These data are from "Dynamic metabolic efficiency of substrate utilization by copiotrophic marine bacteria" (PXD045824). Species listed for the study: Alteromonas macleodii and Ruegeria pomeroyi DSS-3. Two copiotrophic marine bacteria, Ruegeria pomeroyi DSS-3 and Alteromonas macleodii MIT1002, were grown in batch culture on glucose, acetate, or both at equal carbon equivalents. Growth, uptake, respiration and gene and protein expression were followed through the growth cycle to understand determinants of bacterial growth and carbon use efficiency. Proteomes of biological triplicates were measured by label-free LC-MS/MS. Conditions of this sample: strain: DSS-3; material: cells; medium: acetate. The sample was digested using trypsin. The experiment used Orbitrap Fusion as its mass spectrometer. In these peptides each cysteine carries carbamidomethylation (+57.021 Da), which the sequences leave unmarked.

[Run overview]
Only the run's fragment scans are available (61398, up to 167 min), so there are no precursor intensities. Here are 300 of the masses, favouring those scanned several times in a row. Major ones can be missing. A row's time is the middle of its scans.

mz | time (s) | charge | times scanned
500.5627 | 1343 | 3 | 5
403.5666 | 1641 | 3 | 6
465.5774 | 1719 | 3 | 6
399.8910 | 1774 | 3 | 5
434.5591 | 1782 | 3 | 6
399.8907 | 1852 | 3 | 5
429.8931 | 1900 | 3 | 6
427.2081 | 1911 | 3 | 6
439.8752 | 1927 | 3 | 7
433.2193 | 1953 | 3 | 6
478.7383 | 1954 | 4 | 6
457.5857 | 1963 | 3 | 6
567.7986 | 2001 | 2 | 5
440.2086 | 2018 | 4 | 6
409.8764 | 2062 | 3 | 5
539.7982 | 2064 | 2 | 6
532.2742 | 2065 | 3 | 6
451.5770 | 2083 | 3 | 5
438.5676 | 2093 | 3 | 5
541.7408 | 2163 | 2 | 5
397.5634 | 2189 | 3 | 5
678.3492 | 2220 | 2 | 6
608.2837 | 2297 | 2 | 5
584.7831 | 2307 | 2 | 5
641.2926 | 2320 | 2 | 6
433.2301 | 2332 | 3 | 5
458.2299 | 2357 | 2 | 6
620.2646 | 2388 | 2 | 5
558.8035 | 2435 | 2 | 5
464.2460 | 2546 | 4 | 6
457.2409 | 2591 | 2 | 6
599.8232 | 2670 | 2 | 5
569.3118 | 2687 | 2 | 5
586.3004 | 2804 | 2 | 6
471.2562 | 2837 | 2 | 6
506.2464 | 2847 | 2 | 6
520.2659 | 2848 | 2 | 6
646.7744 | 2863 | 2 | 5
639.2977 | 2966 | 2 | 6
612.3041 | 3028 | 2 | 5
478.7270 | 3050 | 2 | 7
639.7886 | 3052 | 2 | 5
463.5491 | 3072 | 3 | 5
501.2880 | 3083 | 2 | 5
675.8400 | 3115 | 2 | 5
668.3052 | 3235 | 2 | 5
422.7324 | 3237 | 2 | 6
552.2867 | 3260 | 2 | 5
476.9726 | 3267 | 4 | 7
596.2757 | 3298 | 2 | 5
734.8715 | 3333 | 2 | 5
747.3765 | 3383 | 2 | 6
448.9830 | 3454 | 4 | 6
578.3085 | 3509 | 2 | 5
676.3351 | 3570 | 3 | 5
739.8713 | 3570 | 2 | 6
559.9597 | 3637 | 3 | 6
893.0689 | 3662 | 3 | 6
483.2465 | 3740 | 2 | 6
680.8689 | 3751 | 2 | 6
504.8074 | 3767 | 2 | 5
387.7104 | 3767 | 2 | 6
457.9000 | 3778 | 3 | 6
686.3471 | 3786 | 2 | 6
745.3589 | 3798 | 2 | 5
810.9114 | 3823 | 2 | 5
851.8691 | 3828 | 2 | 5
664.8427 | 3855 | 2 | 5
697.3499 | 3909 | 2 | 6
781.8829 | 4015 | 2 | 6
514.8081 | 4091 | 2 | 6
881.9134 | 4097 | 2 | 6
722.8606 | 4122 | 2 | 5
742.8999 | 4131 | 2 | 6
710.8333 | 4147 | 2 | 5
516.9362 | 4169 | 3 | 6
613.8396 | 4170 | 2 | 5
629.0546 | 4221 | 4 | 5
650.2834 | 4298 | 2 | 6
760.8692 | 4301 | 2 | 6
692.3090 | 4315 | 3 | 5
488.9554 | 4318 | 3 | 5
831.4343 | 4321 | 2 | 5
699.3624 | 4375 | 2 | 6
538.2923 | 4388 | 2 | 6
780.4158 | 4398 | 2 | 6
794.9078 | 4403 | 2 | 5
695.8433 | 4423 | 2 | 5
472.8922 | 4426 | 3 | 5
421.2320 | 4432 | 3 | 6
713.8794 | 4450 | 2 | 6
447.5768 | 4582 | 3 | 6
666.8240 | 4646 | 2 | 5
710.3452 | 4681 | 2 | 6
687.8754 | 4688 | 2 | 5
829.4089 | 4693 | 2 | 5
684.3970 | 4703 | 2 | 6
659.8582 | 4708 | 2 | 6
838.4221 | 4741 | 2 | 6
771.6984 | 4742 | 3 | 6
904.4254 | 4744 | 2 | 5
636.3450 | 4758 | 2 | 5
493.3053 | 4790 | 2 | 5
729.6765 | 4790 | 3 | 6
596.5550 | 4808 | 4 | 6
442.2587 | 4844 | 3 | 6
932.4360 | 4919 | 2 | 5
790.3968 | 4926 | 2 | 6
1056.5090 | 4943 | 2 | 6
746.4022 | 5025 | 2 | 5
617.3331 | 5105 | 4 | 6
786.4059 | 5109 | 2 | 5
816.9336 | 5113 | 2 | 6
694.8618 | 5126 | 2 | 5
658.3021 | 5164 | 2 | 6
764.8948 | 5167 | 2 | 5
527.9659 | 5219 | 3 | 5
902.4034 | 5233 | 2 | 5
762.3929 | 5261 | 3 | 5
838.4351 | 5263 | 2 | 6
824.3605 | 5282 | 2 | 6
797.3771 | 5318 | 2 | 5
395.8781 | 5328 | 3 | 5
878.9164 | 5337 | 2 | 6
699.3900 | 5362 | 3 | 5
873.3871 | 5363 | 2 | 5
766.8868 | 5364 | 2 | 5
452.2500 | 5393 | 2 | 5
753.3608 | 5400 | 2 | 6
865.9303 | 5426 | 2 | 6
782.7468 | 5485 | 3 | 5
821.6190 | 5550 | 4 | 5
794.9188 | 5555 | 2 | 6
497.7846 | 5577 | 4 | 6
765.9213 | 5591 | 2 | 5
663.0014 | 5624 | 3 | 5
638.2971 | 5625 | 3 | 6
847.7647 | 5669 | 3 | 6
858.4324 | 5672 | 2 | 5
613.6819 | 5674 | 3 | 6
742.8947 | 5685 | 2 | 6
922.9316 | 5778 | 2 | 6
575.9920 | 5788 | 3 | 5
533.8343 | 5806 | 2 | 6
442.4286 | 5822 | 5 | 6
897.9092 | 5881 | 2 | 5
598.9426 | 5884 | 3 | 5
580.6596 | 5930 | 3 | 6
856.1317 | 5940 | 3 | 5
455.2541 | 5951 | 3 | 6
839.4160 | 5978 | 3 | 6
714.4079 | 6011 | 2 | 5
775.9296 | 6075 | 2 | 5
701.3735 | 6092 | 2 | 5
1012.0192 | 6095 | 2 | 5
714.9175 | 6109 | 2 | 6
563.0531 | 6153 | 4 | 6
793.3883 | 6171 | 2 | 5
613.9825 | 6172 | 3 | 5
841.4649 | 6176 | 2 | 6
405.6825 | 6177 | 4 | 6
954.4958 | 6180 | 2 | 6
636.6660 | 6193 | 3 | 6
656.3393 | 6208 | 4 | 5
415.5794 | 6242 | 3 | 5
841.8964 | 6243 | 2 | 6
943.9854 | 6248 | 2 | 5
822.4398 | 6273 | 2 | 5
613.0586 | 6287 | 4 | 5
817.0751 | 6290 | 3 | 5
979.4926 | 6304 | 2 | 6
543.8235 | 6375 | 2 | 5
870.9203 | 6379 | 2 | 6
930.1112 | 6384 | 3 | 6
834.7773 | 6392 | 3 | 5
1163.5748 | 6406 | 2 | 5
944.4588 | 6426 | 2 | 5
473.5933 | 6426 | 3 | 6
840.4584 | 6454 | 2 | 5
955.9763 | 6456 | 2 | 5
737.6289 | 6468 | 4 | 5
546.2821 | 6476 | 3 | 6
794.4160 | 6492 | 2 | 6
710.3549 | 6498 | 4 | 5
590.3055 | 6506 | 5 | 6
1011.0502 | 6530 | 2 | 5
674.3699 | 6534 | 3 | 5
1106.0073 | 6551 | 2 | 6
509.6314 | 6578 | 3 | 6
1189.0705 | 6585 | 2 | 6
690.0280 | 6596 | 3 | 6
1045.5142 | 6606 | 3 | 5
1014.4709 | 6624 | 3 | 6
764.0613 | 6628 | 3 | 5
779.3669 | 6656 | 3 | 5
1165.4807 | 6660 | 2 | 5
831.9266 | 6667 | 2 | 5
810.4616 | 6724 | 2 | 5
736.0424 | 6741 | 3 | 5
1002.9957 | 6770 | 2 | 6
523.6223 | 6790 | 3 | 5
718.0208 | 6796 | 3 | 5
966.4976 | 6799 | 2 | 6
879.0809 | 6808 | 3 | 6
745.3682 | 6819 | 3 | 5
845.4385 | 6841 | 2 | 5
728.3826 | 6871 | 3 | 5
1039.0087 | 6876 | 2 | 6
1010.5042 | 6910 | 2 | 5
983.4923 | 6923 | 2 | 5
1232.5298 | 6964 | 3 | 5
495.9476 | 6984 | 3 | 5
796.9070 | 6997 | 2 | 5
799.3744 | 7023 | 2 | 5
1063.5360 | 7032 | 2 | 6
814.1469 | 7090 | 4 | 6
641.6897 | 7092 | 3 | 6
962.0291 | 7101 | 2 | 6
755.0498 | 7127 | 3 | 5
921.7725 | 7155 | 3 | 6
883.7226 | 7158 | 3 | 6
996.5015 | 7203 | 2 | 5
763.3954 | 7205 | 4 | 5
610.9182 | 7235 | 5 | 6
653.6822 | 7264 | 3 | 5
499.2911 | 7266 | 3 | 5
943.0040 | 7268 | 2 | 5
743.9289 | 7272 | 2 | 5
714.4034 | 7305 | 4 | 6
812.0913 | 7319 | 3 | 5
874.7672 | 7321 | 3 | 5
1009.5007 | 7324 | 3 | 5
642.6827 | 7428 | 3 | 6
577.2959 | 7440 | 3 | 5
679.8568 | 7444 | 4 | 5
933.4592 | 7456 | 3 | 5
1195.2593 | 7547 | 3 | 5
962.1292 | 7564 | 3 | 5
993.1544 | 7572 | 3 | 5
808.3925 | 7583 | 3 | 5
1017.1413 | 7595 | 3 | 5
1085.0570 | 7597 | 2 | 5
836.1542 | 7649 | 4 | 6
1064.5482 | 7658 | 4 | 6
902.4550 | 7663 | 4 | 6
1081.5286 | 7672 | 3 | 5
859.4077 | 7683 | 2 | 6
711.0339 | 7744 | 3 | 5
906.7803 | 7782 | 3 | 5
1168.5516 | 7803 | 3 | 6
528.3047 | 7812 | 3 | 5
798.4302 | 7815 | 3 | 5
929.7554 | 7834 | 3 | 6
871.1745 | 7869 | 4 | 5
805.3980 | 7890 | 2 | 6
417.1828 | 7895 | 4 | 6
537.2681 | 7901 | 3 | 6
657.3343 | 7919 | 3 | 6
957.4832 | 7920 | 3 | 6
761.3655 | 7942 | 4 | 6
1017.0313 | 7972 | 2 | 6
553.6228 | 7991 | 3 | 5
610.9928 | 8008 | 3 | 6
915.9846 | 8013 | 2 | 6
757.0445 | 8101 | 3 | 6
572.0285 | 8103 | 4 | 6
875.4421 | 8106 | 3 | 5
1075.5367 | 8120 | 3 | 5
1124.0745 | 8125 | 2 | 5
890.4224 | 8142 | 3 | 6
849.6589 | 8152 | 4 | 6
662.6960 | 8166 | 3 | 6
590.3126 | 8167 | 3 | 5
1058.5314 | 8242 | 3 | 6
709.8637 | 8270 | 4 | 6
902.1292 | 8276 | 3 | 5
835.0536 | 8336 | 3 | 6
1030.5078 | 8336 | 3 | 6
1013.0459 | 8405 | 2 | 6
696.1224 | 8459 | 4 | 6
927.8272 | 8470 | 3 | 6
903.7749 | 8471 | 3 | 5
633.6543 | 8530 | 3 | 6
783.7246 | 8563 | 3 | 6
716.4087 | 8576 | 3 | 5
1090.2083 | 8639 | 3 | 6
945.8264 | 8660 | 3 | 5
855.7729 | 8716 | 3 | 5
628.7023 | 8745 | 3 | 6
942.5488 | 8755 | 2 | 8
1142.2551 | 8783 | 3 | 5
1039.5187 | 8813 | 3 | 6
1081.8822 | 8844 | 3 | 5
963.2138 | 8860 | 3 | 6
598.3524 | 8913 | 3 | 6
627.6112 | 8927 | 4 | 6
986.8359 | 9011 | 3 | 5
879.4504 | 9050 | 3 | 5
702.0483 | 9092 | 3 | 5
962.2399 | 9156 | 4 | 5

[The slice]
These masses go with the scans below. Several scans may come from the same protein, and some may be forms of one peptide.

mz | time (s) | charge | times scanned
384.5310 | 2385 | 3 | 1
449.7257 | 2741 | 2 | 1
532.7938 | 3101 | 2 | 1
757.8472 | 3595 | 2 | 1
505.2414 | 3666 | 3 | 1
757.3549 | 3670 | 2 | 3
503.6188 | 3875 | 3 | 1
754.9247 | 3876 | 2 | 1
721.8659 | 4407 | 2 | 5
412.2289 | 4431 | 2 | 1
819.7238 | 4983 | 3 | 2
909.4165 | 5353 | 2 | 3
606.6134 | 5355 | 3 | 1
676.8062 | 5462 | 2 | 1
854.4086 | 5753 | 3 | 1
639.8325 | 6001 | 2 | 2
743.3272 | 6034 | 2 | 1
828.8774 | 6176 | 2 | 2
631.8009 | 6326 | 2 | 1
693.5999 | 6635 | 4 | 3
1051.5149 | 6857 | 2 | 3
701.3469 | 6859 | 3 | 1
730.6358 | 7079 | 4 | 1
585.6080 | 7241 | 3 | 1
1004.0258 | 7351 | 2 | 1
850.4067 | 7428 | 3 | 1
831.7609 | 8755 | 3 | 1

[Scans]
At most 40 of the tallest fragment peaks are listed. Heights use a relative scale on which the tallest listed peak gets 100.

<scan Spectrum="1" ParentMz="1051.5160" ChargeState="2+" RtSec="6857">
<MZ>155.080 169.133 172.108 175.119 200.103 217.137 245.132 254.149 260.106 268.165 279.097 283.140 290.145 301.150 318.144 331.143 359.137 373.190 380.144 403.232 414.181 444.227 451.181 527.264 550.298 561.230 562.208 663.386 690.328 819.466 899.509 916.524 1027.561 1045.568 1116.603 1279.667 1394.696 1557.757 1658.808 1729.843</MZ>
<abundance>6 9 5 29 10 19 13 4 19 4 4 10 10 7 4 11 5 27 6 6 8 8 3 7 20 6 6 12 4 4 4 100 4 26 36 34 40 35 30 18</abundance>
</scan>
Explained peaks: y(1) 175.119, y(2) 290.145, y(3) 403.232, y(4) 550.298, y(5) 663.386, y(7) 819.466, y(8) 916.524, y(9) 1045.568, y(10) 1116.603, y(11) 1279.667, y(12) 1394.696, y(13) 1557.757, y(14) 1658.808, y(15) 1729.843, b(2) 245.132, b(3) 373.190, b(4) 444.227, y(9)-H2O 1027.561, b(5)-H2O 527.264, b(6)-H2O 690.328, a(2) 217.137, internal-PG 155.080, internal-QA-CO 172.108, internal-QA 200.103, internal-PGV 254.149, internal-MQ 260.106, internal-YD 279.097, internal-QAT-H2O 283.140, internal-QAT 301.150, internal-MQA 331.143, internal-TYD 380.144, internal-ATYD 451.181
Sequences that fit:
1. IMQATYDYAEPGVIFIDR (prob. 99%)
Source protein: Vitamin B12-dependent ribonucleotide reductase (SPO3194, Q5LNK9)

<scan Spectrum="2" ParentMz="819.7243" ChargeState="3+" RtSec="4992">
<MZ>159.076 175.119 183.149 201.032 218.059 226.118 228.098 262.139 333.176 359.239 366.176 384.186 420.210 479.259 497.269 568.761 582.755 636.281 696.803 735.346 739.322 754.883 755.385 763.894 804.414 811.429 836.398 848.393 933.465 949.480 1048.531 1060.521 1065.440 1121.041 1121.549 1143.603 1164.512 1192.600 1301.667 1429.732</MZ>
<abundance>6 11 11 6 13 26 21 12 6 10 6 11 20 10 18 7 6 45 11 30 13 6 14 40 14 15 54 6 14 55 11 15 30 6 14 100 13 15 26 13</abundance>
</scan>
Explained peaks: y(2) 262.139, y(3) 333.176, y(4) 420.210, y(6) 636.281, y(7) 735.346, y(8) 836.398, y(9) 949.480, y(12) 1192.600, b(2) 218.059, b(6) 739.322, b(9) 1065.440, b(10) 1164.512, b(10)++ 582.755, internal-TG 159.076
Sequences that fit:
1. GCTTYRPNDVTGSVLTVSESADK (prob. 99%)
Source protein: Vitamin B12-dependent ribonucleotide reductase (SPO3194, Q5LNK9)
Probable second peptide in the scan: LPQGTPIETTAGDLAR, 2+, precursor 820.44. Ions: y(1) 175.119, y(3) 359.239, b(5) 497.269, y(8) 804.414, y(9) 933.465, y(11) 1143.603, y(13) 1301.667, y(14) 1429.732

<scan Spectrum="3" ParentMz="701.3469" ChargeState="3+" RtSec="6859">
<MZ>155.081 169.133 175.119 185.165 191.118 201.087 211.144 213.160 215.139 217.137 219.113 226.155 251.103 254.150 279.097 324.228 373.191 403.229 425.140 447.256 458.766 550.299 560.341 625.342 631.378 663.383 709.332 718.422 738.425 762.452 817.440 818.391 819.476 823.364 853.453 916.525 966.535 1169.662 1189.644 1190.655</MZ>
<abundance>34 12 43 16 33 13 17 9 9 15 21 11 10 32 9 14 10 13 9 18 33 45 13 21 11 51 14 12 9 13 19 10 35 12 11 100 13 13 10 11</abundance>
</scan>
Same neutral mass as scan 1, at another charge and at about the same time. Shared peaks include that scan's b(3), y(1), y(3), y(4), y(5), y(7) and y(8).
Explained peaks: y(1) 175.119, y(3) 403.229, y(4) 550.299, y(5) 663.383, y(6) 762.452, y(7) 819.476, y(8) 916.525, y(8)++ 458.766, b(3) 373.191, b(7) 823.364, a(2) 217.137, internal-PG 155.081, internal-VI-CO 185.165, internal-AE 201.087, internal-VI 213.160, internal-YD-CO 251.103, internal-PGV 254.150, internal-YD 279.097
Sequences that fit:
1. IMQATYDYAEPGVIFIDR (prob. 99%)
Source protein: Vitamin B12-dependent ribonucleotide reductase (SPO3194, Q5LNK9)
Probable second peptide in the scan: FAASGWHVIEIDGHDPAAIDAALTQAK, 4+, precursor 701.86. Ions: b(2) 219.113, y(4) 447.256, y(5) 560.341, y(6) 631.378, y(8) 817.440

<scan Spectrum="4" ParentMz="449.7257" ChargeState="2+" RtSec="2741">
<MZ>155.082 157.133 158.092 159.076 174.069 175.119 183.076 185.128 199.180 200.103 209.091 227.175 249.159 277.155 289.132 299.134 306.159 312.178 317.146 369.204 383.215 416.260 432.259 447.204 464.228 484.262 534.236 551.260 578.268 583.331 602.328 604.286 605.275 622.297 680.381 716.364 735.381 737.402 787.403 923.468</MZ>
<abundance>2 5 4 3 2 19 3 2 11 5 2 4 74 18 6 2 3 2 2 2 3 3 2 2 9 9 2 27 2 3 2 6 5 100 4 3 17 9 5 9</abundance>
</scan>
Explained peaks: y(1) 175.119, y(2) 306.159, y(4) 464.228, y(5) 551.260, y(6) 622.297, y(7) 735.381, b(2) 277.155, y(1)-NH3 158.092, y(2)-NH3 289.132, y(4)-NH3 447.204, y(5)-NH3 534.236, y(6)-H2O 604.286, y(6)-NH3 605.275, a(2) 249.159, internal-LA-CO 157.133, internal-AS 159.076, internal-LA 185.128, internal-ASGT 317.146
Sequences that fit:
1. YLASGTMR (prob. 99%)
Source protein: Vitamin B12-dependent ribonucleotide reductase (SPO3194, Q5LNK9)
Probable second peptide in the scan: IIAQGEGPVTAHR, 3+, precursor 450.25. Ions: b(2) 227.175, y(2) 312.178, y(3) 383.215, y(4) 484.262, y(5) 583.331, y(6) 680.381, y(7) 737.402, y(9) 923.468

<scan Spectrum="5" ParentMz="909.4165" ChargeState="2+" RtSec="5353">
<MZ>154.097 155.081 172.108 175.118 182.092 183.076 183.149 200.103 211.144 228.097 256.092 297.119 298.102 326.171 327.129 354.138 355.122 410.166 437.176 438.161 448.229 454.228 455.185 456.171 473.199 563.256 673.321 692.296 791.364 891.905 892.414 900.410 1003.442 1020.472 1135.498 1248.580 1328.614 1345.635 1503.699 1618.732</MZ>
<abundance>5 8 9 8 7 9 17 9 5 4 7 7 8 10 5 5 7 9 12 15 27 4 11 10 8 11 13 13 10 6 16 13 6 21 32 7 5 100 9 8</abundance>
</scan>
Explained peaks: y(1) 175.118, y(3) 448.229, y(4) 563.256, y(5) 692.296, y(6) 791.364, y(7) 892.414, y(8) 1020.472, y(9) 1135.498, y(10) 1248.580, y(11) 1345.635, y(11)++ 673.321, y(13) 1503.699, y(14) 1618.732, b(2) 200.103, b(5) 473.199, y(8)-NH3 1003.442, y(11)-NH3 1328.614, b(2)-H2O 182.092, b(2)-NH3 183.076, b(3)-H2O 297.119, b(3)-NH3 298.102, b(4)-H2O 354.138, b(4)-NH3 355.122, b(5)-H2O 455.185, b(5)-NH3 456.171, a(2) 172.108, precursor-H2O++ 900.410, internal-PI-CO 183.149, internal-PI 211.144, internal-PID 326.171, internal-PIDQ 454.228
Sequences that fit:
1. QADGTPIDQTVEDSWR (prob. 99%)
Source protein: Vitamin B12-dependent ribonucleotide reductase (SPO3194, Q5LNK9)

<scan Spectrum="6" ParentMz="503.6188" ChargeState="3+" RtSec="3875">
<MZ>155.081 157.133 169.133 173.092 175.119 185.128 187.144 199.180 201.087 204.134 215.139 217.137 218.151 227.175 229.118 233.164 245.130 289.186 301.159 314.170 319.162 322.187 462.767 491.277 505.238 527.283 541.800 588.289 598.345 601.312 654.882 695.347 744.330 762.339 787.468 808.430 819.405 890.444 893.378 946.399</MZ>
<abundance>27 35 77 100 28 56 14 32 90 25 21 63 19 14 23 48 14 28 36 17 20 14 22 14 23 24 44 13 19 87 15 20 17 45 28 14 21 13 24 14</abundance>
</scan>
Explained peaks: y(2) 218.151, y(3) 289.186, y(8) 787.468, y(9)++ 462.767, y(10)++ 491.277, y(11)++ 541.800, y(12)++ 598.345, y(13)++ 654.882, b(2) 201.087, b(3) 314.170, a(2) 173.092
Sequences that fit:
1. AELITGHSQALVAAK (prob. 99%)
Source protein: Hedgehog/Intein (Hint) domain-containing protein (SPO2161, Q5LRG7)

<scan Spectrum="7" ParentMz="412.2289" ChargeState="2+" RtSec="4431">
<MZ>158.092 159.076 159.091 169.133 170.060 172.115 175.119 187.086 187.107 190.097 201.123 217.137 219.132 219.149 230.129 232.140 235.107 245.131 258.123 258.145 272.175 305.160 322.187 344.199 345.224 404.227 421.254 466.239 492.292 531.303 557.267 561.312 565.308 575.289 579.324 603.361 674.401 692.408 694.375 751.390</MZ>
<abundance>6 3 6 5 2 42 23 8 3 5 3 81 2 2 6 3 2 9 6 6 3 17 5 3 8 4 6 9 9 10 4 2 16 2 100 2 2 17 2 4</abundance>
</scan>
Explained peaks: y(1) 175.119, y(2) 322.187, y(3) 421.254, y(4) 492.292, y(5) 579.324, y(6) 692.408, b(2) 245.131, y(1)-NH3 158.092, y(2)-NH3 305.160, y(3)-NH3 404.227, y(5)-H2O 561.312, y(6)-H2O 674.401, a(2) 217.137, internal-SA 159.076, internal-IS 201.123, internal-SAV 258.145
Sequences that fit:
1. MISAVFR (prob. 99%)
Source protein: Vitamin B12-dependent ribonucleotide reductase (SPO3194, Q5LNK9)

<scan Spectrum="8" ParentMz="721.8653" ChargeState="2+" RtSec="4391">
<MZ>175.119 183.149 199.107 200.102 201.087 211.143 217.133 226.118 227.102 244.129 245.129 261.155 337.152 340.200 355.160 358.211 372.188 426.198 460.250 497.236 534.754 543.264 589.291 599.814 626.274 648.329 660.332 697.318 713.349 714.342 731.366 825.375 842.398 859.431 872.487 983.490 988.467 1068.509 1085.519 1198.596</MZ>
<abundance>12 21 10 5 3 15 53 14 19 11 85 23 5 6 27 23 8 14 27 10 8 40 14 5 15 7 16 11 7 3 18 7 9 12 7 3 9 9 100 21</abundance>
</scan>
Explained peaks: y(2) 261.155, y(4) 460.250, y(5) 589.291, y(6) 660.332, y(7) 731.366, y(8) 859.431, y(9) 988.467, y(10) 1085.519, y(10)++ 543.264, y(11) 1198.596, y(11)++ 599.814, y(12)++ 648.329, b(2) 245.129, b(3) 358.211, b(9) 983.490, y(2)-NH3 244.129, y(3)-NH3 372.188, y(7)-NH3 714.342, y(8)-NH3 842.398, y(10)-NH3 1068.509, y(10)-NH3++ 534.754, b(3)-H2O 340.200, a(2) 217.133, precursor-NH3++ 713.349, internal-PL-CO 183.149, internal-PE-CO 199.107, internal-QA 200.102, internal-AE 201.087, internal-PL 211.143, internal-PE 227.102, internal-PEQ-H2O 337.152, internal-PEQ 355.160, internal-PEQA 426.198, internal-PEQAA 497.236, internal-PEQAAE 626.274
Sequences that fit:
1. FPLPEQAAEAQNK (prob. 99%)
Source protein: Vitamin B12-dependent ribonucleotide reductase (SPO3194, Q5LNK9)

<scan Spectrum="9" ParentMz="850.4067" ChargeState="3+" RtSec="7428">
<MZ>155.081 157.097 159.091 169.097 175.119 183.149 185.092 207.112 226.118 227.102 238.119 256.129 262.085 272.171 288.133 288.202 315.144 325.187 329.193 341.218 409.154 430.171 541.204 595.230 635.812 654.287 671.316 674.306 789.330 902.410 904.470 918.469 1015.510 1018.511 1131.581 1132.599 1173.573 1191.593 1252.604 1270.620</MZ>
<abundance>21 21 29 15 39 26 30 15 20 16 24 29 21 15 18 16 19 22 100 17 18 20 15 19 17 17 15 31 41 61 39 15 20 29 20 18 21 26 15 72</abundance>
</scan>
Explained peaks: y(1) 175.119, y(2) 272.171, y(3) 329.193, y(6) 674.306, y(7) 789.330, y(8) 902.410, y(9) 1015.510, y(11) 1173.573, y(12) 1270.620, y(12)++ 635.812, b(3) 430.171, b(5) 671.316, y(12)-H2O 1252.604, b(4)-NH3 541.204, b(5)-NH3 654.287, internal-PG 155.081, internal-TPG-H2O 238.119, internal-TPG 256.129, internal-TC 262.085, internal-WQ 315.144, internal-QLV 341.218, internal-TCF 409.154, imm W 159.091
Sequences that fit:
1. QDWQLVTCFTPGTIIDTEDGPR (prob. 99%)
Source protein: Hedgehog/Intein (Hint) domain-containing protein (SPO2161, Q5LRG7)

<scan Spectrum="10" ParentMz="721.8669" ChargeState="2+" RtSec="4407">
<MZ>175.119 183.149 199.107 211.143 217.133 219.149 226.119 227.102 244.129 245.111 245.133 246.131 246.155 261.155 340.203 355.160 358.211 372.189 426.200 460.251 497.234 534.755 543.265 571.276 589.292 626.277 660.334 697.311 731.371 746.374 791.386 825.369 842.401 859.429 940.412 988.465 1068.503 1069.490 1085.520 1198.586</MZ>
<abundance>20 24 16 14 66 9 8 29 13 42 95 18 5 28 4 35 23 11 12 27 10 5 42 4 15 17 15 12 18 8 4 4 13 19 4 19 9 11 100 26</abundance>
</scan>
Same precursor as scan 8 and at about the same time. Recurring here: that scan's y(5), y(6), y(7), y(8), y(9), y(10), y(10)++ and y(11).
Explained peaks: y(2) 261.155, y(4) 460.251, y(5) 589.292, y(6) 660.334, y(7) 731.371, y(8) 859.429, y(9) 988.465, y(10) 1085.520, y(10)++ 543.265, y(11) 1198.586, b(2) 245.133, b(3) 358.211, y(2)-NH3 244.129, y(3)-NH3 372.189, y(5)-H2O 571.276, y(8)-NH3 842.401, y(10)-NH3 1068.503, y(10)-NH3++ 534.755, b(3)-H2O 340.203, a(2) 217.133, internal-PL-CO 183.149, internal-PE-CO 199.107, internal-PL 211.143, internal-PE 227.102, internal-PEQ 355.160, internal-PEQA 426.200, internal-PEQAA 497.234, internal-PEQAAE 626.277
Sequences that fit:
1. FPLPEQAAEAQNK (prob. 99%)
Source protein: Vitamin B12-dependent ribonucleotide reductase (SPO3194, Q5LNK9)

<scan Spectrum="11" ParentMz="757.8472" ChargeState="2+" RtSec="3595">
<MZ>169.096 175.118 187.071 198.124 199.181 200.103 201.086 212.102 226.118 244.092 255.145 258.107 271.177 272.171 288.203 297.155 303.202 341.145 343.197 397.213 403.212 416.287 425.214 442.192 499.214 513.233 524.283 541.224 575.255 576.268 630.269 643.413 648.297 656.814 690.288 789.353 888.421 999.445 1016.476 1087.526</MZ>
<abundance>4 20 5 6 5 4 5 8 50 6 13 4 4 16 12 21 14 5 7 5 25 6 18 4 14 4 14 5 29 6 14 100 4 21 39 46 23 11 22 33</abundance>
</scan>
Explained peaks: y(1) 175.118, y(2) 272.171, y(3) 403.212, y(5) 575.255, y(6) 690.288, y(7) 789.353, y(8) 888.421, y(9) 1016.476, y(10) 1087.526, y(12)++ 656.814, b(5) 499.214, y(2)-NH3 255.145, y(9)-NH3 999.445, y(12)-NH3++ 648.297, internal-PQ-CO 198.124, internal-QA 200.103, internal-PQ 226.118, internal-PQA 297.155, internal-DPQ 341.145, internal-PQAQ 425.214, internal-PQAQV 524.283
Sequences that fit:
1. SDPQAQVVN(deam)GDMPR (prob. 99%)
Source protein: Vitamin B12-dependent ribonucleotide reductase (SPO3194, Q5LNK9)

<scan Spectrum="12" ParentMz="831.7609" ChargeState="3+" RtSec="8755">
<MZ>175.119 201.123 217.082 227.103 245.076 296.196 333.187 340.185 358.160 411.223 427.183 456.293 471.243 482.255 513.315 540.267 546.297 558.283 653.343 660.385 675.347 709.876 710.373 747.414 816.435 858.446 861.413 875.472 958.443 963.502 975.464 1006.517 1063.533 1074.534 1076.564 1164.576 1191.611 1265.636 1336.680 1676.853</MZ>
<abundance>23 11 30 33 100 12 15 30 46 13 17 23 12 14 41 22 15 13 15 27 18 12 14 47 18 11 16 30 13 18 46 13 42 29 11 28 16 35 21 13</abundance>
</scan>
Explained peaks: y(1) 175.119, y(4) 456.293, y(5) 513.315, y(6) 660.385, y(7) 747.414, y(8) 875.472, y(9) 1006.517, y(10) 1063.533, y(11) 1164.576, y(12) 1265.636, y(13) 1336.680, b(2) 245.076, b(3) 358.160, b(4) 471.243, b(5) 558.283, y(8)-NH3 858.446, b(5)-H2O 540.267, b(6)-H2O 653.343, a(2) 217.082, internal-LS 201.123, internal-PE 227.103, internal-PEL 340.185, internal-PELA 411.223
Sequences that fit:
1. DEILSLFPELATTGMQSFGPLAR (prob. 99%)
Source protein: Hedgehog/Intein (Hint) domain-containing protein (SPO2161, Q5LRG7)

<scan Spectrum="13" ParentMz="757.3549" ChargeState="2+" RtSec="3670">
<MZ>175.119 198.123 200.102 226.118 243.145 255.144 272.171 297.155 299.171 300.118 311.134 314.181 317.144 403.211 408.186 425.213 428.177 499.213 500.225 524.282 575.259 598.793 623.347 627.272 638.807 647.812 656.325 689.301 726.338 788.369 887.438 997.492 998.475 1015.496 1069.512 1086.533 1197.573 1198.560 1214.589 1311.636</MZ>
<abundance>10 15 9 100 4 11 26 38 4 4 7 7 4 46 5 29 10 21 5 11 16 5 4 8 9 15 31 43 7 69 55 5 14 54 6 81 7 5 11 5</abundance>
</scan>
Compared with scan 11, this peptide measures about 0.98 Da lighter. The peaks in common include that scan's b(5), y(1), y(2), y(3) and y(5). Shifted by that mass: scan 11's y(6) to 689.301, y(7) to 788.369, y(8) to 887.438, y(9) to 1015.496, y(10) to 1086.533.
Explained peaks: y(1) 175.119, y(2) 272.171, y(3) 403.211, y(5) 575.259, y(6) 689.301, y(7) 788.369, y(8) 887.438, y(9) 1015.496, y(10) 1086.533, y(11) 1214.589, y(12) 1311.636, y(12)++ 656.325, b(3) 300.118, b(4) 428.177, b(5) 499.213, b(6) 627.272, b(7) 726.338, y(2)-NH3 255.144, y(4)-H2O 500.225, y(9)-H2O 997.492, y(9)-NH3 998.475, y(10)-NH3 1069.512, y(11)-NH3 1197.573, y(11)-H2O++ 598.793, y(12)-NH3++ 647.812, internal-PQ-CO 198.123, internal-QA 200.102, internal-PQ 226.118, internal-PQA 297.155, internal-AQV 299.171, internal-PQAQ 425.213, internal-PQAQV 524.282, internal-PQAQVV 623.347
Sequences that fit:
1. SDPQAQVVNGDMPR (prob. 99%)
Source protein: Vitamin B12-dependent ribonucleotide reductase (SPO3194, Q5LNK9)

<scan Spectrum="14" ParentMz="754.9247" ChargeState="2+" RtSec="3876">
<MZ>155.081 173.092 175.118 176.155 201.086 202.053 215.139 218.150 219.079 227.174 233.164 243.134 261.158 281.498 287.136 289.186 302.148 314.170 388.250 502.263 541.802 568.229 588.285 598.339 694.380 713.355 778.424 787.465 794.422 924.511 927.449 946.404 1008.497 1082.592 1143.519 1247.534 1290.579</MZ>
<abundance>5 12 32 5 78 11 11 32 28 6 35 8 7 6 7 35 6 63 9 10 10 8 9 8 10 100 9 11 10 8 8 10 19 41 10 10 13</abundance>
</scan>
Same neutral mass as scan 6, at another charge and at about the same time. Recurring here: that scan's b(2), b(3), y(2), y(3), y(8), y(11)++ and y(12)++.
Explained peaks: y(2) 218.150, y(3) 289.186, y(4) 388.250, y(8) 787.465, y(9) 924.511, y(11) 1082.592, y(11)++ 541.802, y(12)++ 598.339, b(2) 201.086, b(3) 314.170, b(10) 1008.497, a(2) 173.092, internal-IT 215.139, internal-LI 227.174, internal-EL 243.134, internal-SQA 287.136
Sequences that fit:
1. AELITGHSQALVAAK (prob. 99%)
Source protein: Hedgehog/Intein (Hint) domain-containing protein (SPO2161, Q5LRG7)

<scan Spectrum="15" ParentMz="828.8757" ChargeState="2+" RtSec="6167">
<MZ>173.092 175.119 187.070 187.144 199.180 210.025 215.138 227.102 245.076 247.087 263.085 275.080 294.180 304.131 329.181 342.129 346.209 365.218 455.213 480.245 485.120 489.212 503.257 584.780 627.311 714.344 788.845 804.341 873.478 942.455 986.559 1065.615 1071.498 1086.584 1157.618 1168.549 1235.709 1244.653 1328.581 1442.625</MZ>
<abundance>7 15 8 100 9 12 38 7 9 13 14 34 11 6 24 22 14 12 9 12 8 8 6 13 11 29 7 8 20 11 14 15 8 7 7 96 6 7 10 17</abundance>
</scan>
Explained peaks: y(2) 294.180, y(3) 365.218, y(4) 480.245, y(5) 627.311, y(6) 714.344, y(8) 942.455, y(9) 1071.498, y(10) 1168.549, y(10)++ 584.780, y(11) 1328.581, y(12) 1442.625, b(2) 215.138, b(3) 329.181, b(4) 489.212, a(2) 187.144, internal-DA 187.070, internal-PE 227.102, internal-ED 245.076, internal-NC-CO 247.087, internal-NC 275.080, internal-PED 342.129, internal-PEDI 455.213
Sequences that fit:
1. TINCPEDISFDAFK (prob. 90%)
Source protein: Vitamin B12-dependent ribonucleotide reductase (SPO3194, Q5LNK9)

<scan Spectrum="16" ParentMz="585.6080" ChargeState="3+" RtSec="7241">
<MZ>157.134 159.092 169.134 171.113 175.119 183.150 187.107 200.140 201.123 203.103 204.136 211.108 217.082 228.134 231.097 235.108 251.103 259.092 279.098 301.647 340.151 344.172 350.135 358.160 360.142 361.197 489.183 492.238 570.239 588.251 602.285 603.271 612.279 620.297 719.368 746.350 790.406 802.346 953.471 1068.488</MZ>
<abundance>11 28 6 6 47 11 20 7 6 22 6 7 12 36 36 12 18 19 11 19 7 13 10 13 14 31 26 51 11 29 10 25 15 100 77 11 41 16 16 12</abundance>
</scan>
Explained peaks: y(1) 175.119, y(2) 361.197, y(3) 492.238, y(4) 620.297, y(5) 719.368, y(6) 790.406, y(7) 953.471, y(8) 1068.488, b(2) 231.097, b(3) 360.142, b(4) 489.183, b(5) 588.251, b(7) 802.346, y(2)-NH3 344.172, y(4)-H2O 602.285, y(4)-NH3 603.271, b(5)-H2O 570.239, a(2) 203.103, internal-AV 171.113, internal-VQ-CO 200.140, internal-VQ 228.134, internal-YA 235.108, internal-DY-CO 251.103, internal-EE 259.092, internal-DY 279.098, internal-EEV-H2O 340.151, internal-DYA 350.135, internal-EEV 358.160, imm W 159.092
Sequences that fit:
1. TEEEVVDYAVQMWR (prob. 99%)
Source protein: Vitamin B12-dependent ribonucleotide reductase (SPO3194, Q5LNK9)

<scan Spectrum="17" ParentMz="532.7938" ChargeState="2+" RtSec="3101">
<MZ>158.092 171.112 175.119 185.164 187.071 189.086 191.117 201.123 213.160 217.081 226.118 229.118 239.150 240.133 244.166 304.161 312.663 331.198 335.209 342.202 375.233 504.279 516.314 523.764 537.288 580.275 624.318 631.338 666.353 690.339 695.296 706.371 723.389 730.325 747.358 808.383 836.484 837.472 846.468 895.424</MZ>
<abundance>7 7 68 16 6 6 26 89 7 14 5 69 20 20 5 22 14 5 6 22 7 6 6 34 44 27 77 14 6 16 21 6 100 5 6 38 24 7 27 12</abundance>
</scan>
Explained peaks: y(1) 175.119, y(4) 537.288, y(5) 624.318, y(5)++ 312.663, y(6) 723.389, b(2) 229.118, b(3) 342.202, y(1)-NH3 158.092, a(2) 201.123, internal-IV-CO 185.164, internal-IV 213.160, internal-PQ 226.118
Sequences that fit:
1. DLIVSPQHR (prob. 98%)
Source protein: Hedgehog/Intein (Hint) domain-containing protein (SPO2161, Q5LRG7)

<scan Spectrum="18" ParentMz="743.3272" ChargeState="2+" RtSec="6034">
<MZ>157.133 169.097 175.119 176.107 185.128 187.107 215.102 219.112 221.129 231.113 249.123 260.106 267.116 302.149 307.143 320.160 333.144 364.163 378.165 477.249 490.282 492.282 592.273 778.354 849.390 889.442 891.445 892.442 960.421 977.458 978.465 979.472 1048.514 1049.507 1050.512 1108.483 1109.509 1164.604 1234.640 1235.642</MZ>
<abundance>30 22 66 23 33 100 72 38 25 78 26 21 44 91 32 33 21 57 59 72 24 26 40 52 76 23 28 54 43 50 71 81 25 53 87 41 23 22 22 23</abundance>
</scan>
Explained peaks: y(2) 307.143, y(3) 364.163, y(4) 477.249, y(5) 592.273, y(6) 778.354, y(7) 849.390, y(9) 1108.483, b(2) 215.102, b(3) 378.165, y(8)-NH3 960.421, a(2) 187.107
Sequences that fit:
1. DVYMQAWDLGCK (prob. 99%)
Source protein: Vitamin B12-dependent ribonucleotide reductase (SPO3194, Q5LNK9)

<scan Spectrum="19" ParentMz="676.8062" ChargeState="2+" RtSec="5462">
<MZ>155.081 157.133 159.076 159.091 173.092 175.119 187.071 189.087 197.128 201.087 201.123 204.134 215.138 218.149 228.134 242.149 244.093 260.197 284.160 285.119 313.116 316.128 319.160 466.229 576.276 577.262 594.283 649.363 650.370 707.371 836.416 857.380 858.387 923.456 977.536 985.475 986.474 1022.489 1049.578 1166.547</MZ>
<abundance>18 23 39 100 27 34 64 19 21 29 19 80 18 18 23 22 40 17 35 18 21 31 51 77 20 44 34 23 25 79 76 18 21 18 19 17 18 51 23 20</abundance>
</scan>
Explained peaks: y(2) 204.134, y(3) 319.160, y(4) 466.229, y(5) 594.283, y(6) 707.371, y(7) 836.416, y(8) 1022.489, y(10) 1166.547, b(2) 187.071, b(3) 244.093, y(5)-H2O 576.276, y(5)-NH3 577.262, b(4)-H2O 313.116, a(2) 159.076, internal-LQ 242.149, internal-WE 316.128, imm W 159.091
Sequences that fit:
1. ADGSWELQFDGK (prob. 99%)
Source protein: Vitamin B12-dependent ribonucleotide reductase (SPO3194, Q5LNK9)

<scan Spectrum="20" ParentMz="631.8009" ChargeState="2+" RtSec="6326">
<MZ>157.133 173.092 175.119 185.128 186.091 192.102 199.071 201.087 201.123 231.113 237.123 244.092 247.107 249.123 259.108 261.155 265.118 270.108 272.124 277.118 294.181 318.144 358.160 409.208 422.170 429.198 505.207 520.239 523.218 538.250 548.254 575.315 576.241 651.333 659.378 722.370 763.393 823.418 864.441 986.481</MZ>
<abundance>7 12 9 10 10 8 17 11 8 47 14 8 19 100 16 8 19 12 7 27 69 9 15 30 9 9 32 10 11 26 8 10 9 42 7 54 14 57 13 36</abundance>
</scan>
Explained peaks: y(2) 294.181, y(3) 409.208, y(4) 538.250, y(5) 651.333, y(6) 722.370, y(7) 823.418, y(8) 986.481, b(2) 277.118, y(4)-H2O 520.239, b(2)-H2O 259.108, b(3)-H2O 422.170, b(4)-H2O 523.218, a(2) 249.123, internal-AL-CO 157.133, internal-TA 173.092, internal-AL 185.128, internal-YT-CO 237.123, internal-YT-H2O 247.107, internal-YT 265.118, internal-LED 358.160, internal-ALED 429.198
Sequences that fit:
1. EFYTALEDFK (prob. 99%)
Source protein: Vitamin B12-dependent ribonucleotide reductase (SPO3194, Q5LNK9)

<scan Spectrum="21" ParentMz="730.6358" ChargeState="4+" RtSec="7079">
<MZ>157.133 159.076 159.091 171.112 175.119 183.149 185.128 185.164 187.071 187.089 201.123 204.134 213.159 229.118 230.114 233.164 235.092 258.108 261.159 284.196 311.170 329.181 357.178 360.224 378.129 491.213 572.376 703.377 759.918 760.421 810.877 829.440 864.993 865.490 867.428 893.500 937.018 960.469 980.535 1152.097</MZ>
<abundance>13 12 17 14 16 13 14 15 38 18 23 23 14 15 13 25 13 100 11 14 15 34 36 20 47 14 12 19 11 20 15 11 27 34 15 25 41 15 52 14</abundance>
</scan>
Explained peaks: y(2) 204.134, y(4) 360.224, y(6) 572.376, y(14)++ 703.377, y(15)++ 759.918, y(17)++ 864.993, y(18)++ 893.500, y(19)++ 937.018, y(20)++ 980.535, y(23)++ 1152.097, b(2) 187.071, b(3) 258.108, b(4) 357.178, b(9) 960.469, a(2) 159.076, a(3) 230.114, a(4) 329.181, internal-LA-CO 157.133, internal-AV 171.112, internal-LA 185.128, internal-VL-CO 185.164, internal-LS 201.123, internal-VL 213.159, internal-DL 229.118, internal-LF-CO 233.164, internal-LF 261.159, internal-AVL 284.196, internal-FDD 378.129, internal-LFDD 491.213, y(15)++ iso1 760.421, y(17)++ iso1 865.490
Sequences that fit:
1. ADAVLFDDLSSGPILAHARPDADLVGVGK (prob. 90%)
Source protein: uroporphyrinogen-III C-methyltransferase (cobA-2, Q5LPH5)

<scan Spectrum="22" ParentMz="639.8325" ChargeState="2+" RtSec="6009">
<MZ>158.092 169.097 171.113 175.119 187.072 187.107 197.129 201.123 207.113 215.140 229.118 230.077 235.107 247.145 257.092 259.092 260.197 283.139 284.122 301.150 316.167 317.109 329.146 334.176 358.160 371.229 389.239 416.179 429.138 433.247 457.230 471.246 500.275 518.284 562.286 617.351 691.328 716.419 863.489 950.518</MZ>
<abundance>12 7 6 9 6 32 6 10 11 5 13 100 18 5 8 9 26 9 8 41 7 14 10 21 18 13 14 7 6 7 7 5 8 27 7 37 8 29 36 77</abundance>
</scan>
Explained peaks: y(2) 260.197, y(3) 389.239, y(4) 518.284, y(5) 617.351, y(6) 716.419, y(7) 863.489, y(8) 950.518, b(3) 230.077, b(4) 329.146, b(5) 416.179, y(3)-H2O 371.229, y(4)-H2O 500.275, a(4) 301.150, internal-VS-H2O 169.097, internal-VS 187.107, internal-VE-CO 201.123, internal-SF-CO 207.113, internal-VE 229.118, internal-SF 235.107, internal-FV 247.145, internal-EE 259.092, internal-VSF-H2O 316.167, internal-VSF 334.176, internal-VEE 358.160, internal-VSFV 433.247, internal-VVEE 457.230, internal-VEEL 471.246
Sequences that fit:
1. GGDVSFVVEELK (prob. 99%)
Source protein: Vitamin B12-dependent ribonucleotide reductase (SPO3194, Q5LNK9)

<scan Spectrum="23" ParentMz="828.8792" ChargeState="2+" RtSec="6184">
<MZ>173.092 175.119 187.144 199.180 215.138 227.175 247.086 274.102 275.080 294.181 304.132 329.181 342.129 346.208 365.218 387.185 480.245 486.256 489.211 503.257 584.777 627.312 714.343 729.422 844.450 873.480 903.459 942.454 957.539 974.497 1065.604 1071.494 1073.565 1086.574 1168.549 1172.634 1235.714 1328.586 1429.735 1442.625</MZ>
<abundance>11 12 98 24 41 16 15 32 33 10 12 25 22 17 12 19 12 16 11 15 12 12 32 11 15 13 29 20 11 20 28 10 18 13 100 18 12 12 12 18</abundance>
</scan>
Same precursor as scan 15 and at about the same time. Shared peaks include that scan's y(5), y(6), y(8), y(9), y(10), y(10)++, y(11) and y(12).
Explained peaks: y(2) 294.181, y(3) 365.218, y(4) 480.245, y(5) 627.312, y(6) 714.343, y(8) 942.454, y(9) 1071.494, y(10) 1168.549, y(10)++ 584.777, y(11) 1328.586, y(12) 1442.625, b(2) 215.138, b(3) 329.181, b(4) 489.211, a(2) 187.144, internal-NC-CO 247.086, internal-NC 275.080, internal-PED 342.129
Sequences that fit:
1. TINCPEDISFDAFK (prob. 99%)
Source protein: Vitamin B12-dependent ribonucleotide reductase (SPO3194, Q5LNK9)
Probable second peptide in the scan: LIANSAELDLIAAGER, 2+, precursor 828.45. Ions: y(1) 175.119, b(2) 227.175, y(5) 503.257, y(7) 729.422, y(8) 844.450, y(9) 957.539, y(10) 1086.574

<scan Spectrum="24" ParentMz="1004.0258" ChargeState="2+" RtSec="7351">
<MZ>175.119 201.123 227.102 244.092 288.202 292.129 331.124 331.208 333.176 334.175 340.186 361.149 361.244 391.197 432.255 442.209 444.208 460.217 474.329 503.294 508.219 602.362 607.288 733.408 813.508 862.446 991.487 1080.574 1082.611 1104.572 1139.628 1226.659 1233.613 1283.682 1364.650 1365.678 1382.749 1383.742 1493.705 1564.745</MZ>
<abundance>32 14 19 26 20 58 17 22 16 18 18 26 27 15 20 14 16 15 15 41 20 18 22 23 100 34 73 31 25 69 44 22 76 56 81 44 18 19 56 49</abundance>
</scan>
Explained peaks: y(3) 361.244, y(4) 474.329, y(7) 813.508, y(10) 1082.611, y(11) 1139.628, y(12) 1226.659, y(13) 1283.682, y(14) 1382.749, b(3) 292.129, b(4) 391.197, b(5)-H2O 460.217, b(6)-H2O 607.288, internal-FVS 334.175, internal-PEL 340.186, y(14) iso1 1383.742
Sequences that fit:
1. SGFVSFVGSGPGDPELLTLK (prob. 99%)
Source protein: uroporphyrinogen-III C-methyltransferase (cobA-2, Q5LPH5)

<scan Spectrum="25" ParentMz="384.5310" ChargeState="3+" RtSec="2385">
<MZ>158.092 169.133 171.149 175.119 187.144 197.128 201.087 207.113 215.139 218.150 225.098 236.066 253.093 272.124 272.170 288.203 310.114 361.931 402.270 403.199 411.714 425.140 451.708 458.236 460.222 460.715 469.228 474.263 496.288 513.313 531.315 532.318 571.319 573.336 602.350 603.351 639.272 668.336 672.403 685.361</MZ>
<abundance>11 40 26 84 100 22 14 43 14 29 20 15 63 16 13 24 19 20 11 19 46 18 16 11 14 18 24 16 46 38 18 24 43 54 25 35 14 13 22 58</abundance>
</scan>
Explained peaks: y(1) 175.119, y(2) 288.203, y(4) 513.313, y(6) 685.361, y(7)++ 411.714, y(8)++ 469.228, b(2) 215.139, b(6) 639.272, y(1)-NH3 158.092, y(4)-NH3 496.288, y(6)-NH3 668.336, y(7)-NH3++ 403.199, y(8)-H2O++ 460.222, y(8)-NH3++ 460.715, b(2)-H2O 197.128, a(2) 187.144, internal-DH-CO 225.098, internal-DH 253.093, internal-DHG 310.114, internal-DHGD 425.140
Sequences that fit:
1. TLDHGDQPLR (prob. 99%)
Source protein: Hedgehog/Intein (Hint) domain-containing protein (SPO2161, Q5LRG7)

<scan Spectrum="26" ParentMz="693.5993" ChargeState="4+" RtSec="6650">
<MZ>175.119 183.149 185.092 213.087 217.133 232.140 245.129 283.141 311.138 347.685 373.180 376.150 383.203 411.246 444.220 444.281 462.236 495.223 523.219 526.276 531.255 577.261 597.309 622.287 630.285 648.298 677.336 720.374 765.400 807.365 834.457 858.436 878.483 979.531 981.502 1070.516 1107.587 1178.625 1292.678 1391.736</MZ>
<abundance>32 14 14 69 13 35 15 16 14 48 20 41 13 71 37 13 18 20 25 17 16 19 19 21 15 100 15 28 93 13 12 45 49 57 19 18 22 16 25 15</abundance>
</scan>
Explained peaks: y(1) 175.119, y(3) 411.246, y(4) 526.276, y(5) 597.309, y(6)++ 347.685, y(7) 765.400, y(7)++ 383.203, y(8) 878.483, y(9) 979.531, y(10) 1107.587, y(11) 1178.625, y(12) 1292.678, y(13) 1391.736, b(4) 462.236, b(5) 577.261, b(6) 648.298, b(7)++ 373.180, b(8) 858.436, b(10) 1070.516, y(6)-NH3 677.336, b(4)-H2O 444.220, b(6)-H2O 630.285, internal-PD-CO 185.092, internal-PD 213.087, internal-YF-CO 283.141, internal-YF 311.138, internal-PDY 376.150, internal-PDYF 523.219, internal-PDYFV 622.287
Sequences that fit:
1. DKFADAPLPDYFVNAQTLAPADHVR (prob. 99%)
Source protein: Vitamin B12-dependent ribonucleotide reductase (SPO3194, Q5LNK9)

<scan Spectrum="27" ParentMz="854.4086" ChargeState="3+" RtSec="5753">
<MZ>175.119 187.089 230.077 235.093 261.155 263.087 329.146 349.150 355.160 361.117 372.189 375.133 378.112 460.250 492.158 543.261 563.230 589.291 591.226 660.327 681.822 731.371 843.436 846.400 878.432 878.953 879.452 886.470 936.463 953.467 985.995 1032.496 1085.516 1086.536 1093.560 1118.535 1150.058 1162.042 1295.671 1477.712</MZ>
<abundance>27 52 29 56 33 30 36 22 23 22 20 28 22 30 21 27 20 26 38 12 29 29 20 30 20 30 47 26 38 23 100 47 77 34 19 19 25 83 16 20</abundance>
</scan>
Relative to scan 10, this peptide measures about 1118.48 Da heavier. Recurring here: scan 10's y(2), y(4), y(5), y(6), y(7), y(10) and y(10)++.
Explained peaks: y(2) 261.155, y(4) 460.250, y(5) 589.291, y(6) 660.327, y(7) 731.371, y(10) 1085.516, y(10)++ 543.261, y(12) 1295.671, y(15)++ 843.436, y(16)++ 878.953, y(17)++ 936.463, y(18)++ 985.995, y(21)++ 1150.058, b(2) 263.087, b(3) 378.112, b(4) 492.158, b(5) 591.226, y(3)-NH3 372.189, a(2) 235.093, a(5) 563.230, internal-DN 230.077, internal-DNV 329.146, internal-PEQ 355.160, internal-MDN 361.117, y(16)++ iso1 879.452
Sequences that fit:
1. MMDNVVDASRFPLPEQAAEAQNK (prob. 99%)
Source protein: Vitamin B12-dependent ribonucleotide reductase (SPO3194, Q5LNK9)

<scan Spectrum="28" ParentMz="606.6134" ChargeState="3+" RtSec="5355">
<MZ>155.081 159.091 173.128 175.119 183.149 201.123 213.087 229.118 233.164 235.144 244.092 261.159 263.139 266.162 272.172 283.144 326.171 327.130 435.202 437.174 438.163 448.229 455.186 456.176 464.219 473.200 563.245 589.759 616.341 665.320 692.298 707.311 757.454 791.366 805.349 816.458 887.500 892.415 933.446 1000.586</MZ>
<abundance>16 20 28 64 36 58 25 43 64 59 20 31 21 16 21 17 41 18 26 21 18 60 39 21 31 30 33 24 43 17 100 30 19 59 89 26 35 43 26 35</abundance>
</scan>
The same neutral mass as scan 5, at another charge and at about the same time. Recurring here: scan 5's b(5), y(1), y(3), y(5), y(6) and y(7).
Explained peaks: y(1) 175.119, y(3) 448.229, y(5) 692.298, y(6) 791.366, y(7) 892.415, b(5) 473.200, b(5)-H2O 455.186, b(5)-NH3 456.176, b(7)-H2O 665.320, internal-ADG 244.092, internal-PID 326.171, imm W 159.091
Sequences that fit:
1. QADGTPIDQTVEDSWR (prob. 90%)
Source protein: Vitamin B12-dependent ribonucleotide reductase (SPO3194, Q5LNK9)

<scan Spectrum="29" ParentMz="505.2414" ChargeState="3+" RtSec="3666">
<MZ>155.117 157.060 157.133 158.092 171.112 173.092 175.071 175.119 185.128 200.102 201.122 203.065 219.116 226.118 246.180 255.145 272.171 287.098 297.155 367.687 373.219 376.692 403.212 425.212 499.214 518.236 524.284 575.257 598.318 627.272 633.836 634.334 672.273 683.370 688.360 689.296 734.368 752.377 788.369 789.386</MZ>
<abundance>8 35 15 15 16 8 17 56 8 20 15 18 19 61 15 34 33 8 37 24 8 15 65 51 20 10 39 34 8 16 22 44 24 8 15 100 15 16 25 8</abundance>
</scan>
The same neutral mass as scan 13, in a different charge state and at about the same time. Recurring here: that scan's b(5), b(6), y(1), y(2), y(3), y(5), y(6) and y(7).
Explained peaks: y(1) 175.119, y(2) 272.171, y(3) 403.212, y(4) 518.236, y(5) 575.257, y(6) 689.296, y(7) 788.369, b(2) 203.065, b(5) 499.214, b(6) 627.272, y(1)-NH3 158.092, y(2)-NH3 255.145, y(6)-NH3 672.273, a(2) 175.071, internal-QA 200.102, internal-PQ 226.118, internal-NGD 287.098, internal-PQA 297.155, internal-PQAQ 425.212, internal-PQAQV 524.284
Sequences that fit:
1. SDPQAQVVNGDMPR (prob. 99%)
Source protein: Vitamin B12-dependent ribonucleotide reductase (SPO3194, Q5LNK9)

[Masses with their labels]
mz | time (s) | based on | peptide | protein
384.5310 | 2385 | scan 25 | TLDHGDQPLR | Hedgehog/Intein (Hint) domain-containing protein (Q5LRG7)
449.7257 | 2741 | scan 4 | YLASGTMR | Vitamin B12-dependent ribonucleotide reductase (Q5LNK9)
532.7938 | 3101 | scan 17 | DLIVSPQHR | Hedgehog/Intein (Hint) domain-containing protein (Q5LRG7)
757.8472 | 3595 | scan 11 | SDPQAQVVN(deam)GDMPR | Vitamin B12-dependent ribonucleotide reductase (Q5LNK9)
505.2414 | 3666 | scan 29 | SDPQAQVVNGDMPR | Vitamin B12-dependent ribonucleotide reductase (Q5LNK9)
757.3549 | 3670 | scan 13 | SDPQAQVVNGDMPR | Vitamin B12-dependent ribonucleotide reductase (Q5LNK9)
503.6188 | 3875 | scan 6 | AELITGHSQALVAAK | Hedgehog/Intein (Hint) domain-containing protein (Q5LRG7)
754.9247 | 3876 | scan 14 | AELITGHSQALVAAK | Hedgehog/Intein (Hint) domain-containing protein (Q5LRG7)
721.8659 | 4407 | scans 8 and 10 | FPLPEQAAEAQNK | Vitamin B12-dependent ribonucleotide reductase (Q5LNK9)
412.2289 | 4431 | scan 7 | MISAVFR | Vitamin B12-dependent ribonucleotide reductase (Q5LNK9)
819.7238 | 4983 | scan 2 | GCTTYRPNDVTGSVLTVSESADK | Vitamin B12-dependent ribonucleotide reductase (Q5LNK9)
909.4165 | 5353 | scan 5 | QADGTPIDQTVEDSWR | Vitamin B12-dependent ribonucleotide reductase (Q5LNK9)
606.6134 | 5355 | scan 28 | QADGTPIDQTVEDSWR | Vitamin B12-dependent ribonucleotide reductase (Q5LNK9)
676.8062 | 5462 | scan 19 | ADGSWELQFDGK | Vitamin B12-dependent ribonucleotide reductase (Q5LNK9)
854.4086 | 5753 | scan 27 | MMDNVVDASRFPLPEQAAEAQNK | Vitamin B12-dependent ribonucleotide reductase (Q5LNK9)
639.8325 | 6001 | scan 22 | GGDVSFVVEELK | Vitamin B12-dependent ribonucleotide reductase (Q5LNK9)
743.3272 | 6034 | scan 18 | DVYMQAWDLGCK | Vitamin B12-dependent ribonucleotide reductase (Q5LNK9)
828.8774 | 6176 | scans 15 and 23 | TINCPEDISFDAFK | Vitamin B12-dependent ribonucleotide reductase (Q5LNK9)
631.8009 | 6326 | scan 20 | EFYTALEDFK | Vitamin B12-dependent ribonucleotide reductase (Q5LNK9)
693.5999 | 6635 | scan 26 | DKFADAPLPDYFVNAQTLAPADHVR | Vitamin B12-dependent ribonucleotide reductase (Q5LNK9)
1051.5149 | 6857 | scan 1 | IMQATYDYAEPGVIFIDR | Vitamin B12-dependent ribonucleotide reductase (Q5LNK9)
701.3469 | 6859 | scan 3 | IMQATYDYAEPGVIFIDR | Vitamin B12-dependent ribonucleotide reductase (Q5LNK9)
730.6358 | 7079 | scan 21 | ADAVLFDDLSSGPILAHARPDADLVGVGK | cobA-2
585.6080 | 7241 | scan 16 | TEEEVVDYAVQMWR | Vitamin B12-dependent ribonucleotide reductase (Q5LNK9)
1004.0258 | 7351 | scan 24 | SGFVSFVGSGPGDPELLTLK | cobA-2
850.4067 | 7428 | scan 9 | QDWQLVTCFTPGTIIDTEDGPR | Hedgehog/Intein (Hint) domain-containing protein (Q5LRG7)
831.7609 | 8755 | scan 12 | DEILSLFPELATTGMQSFGPLAR | Hedgehog/Intein (Hint) domain-containing protein (Q5LRG7)

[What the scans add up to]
- Scans 1, 2, 3, 4, 5, 7, 8, 10, 11, 13, 15, 16, 18, 19, 20, 22, 23, 26, 27, 28 and 29: 15 peptides of Vitamin B12-dependent ribonucleotide reductase (SPO3194, Q5LNK9). These scans cover residues 21-36, 55-64, 207-218, 232-249, 315-337, 400-407, 467-505, 521-569, 652-658, 660-671 and 717-730 of its 760 residues.
- Scans 6, 9, 12, 14, 17 and 25: 5 peptides of Hedgehog/Intein (Hint) domain-containing protein (SPO2161, Q5LRG7). These scans cover residues 155-176, 189-198, 226-234, 242-256 and 311-333 of its 346 residues.
- Scans 21 and 24: 2 peptides of uroporphyrinogen-III C-methyltransferase (cobA-2, Q5LPH5). These scans cover residues 2-21 and 29-57 of its 242 residues.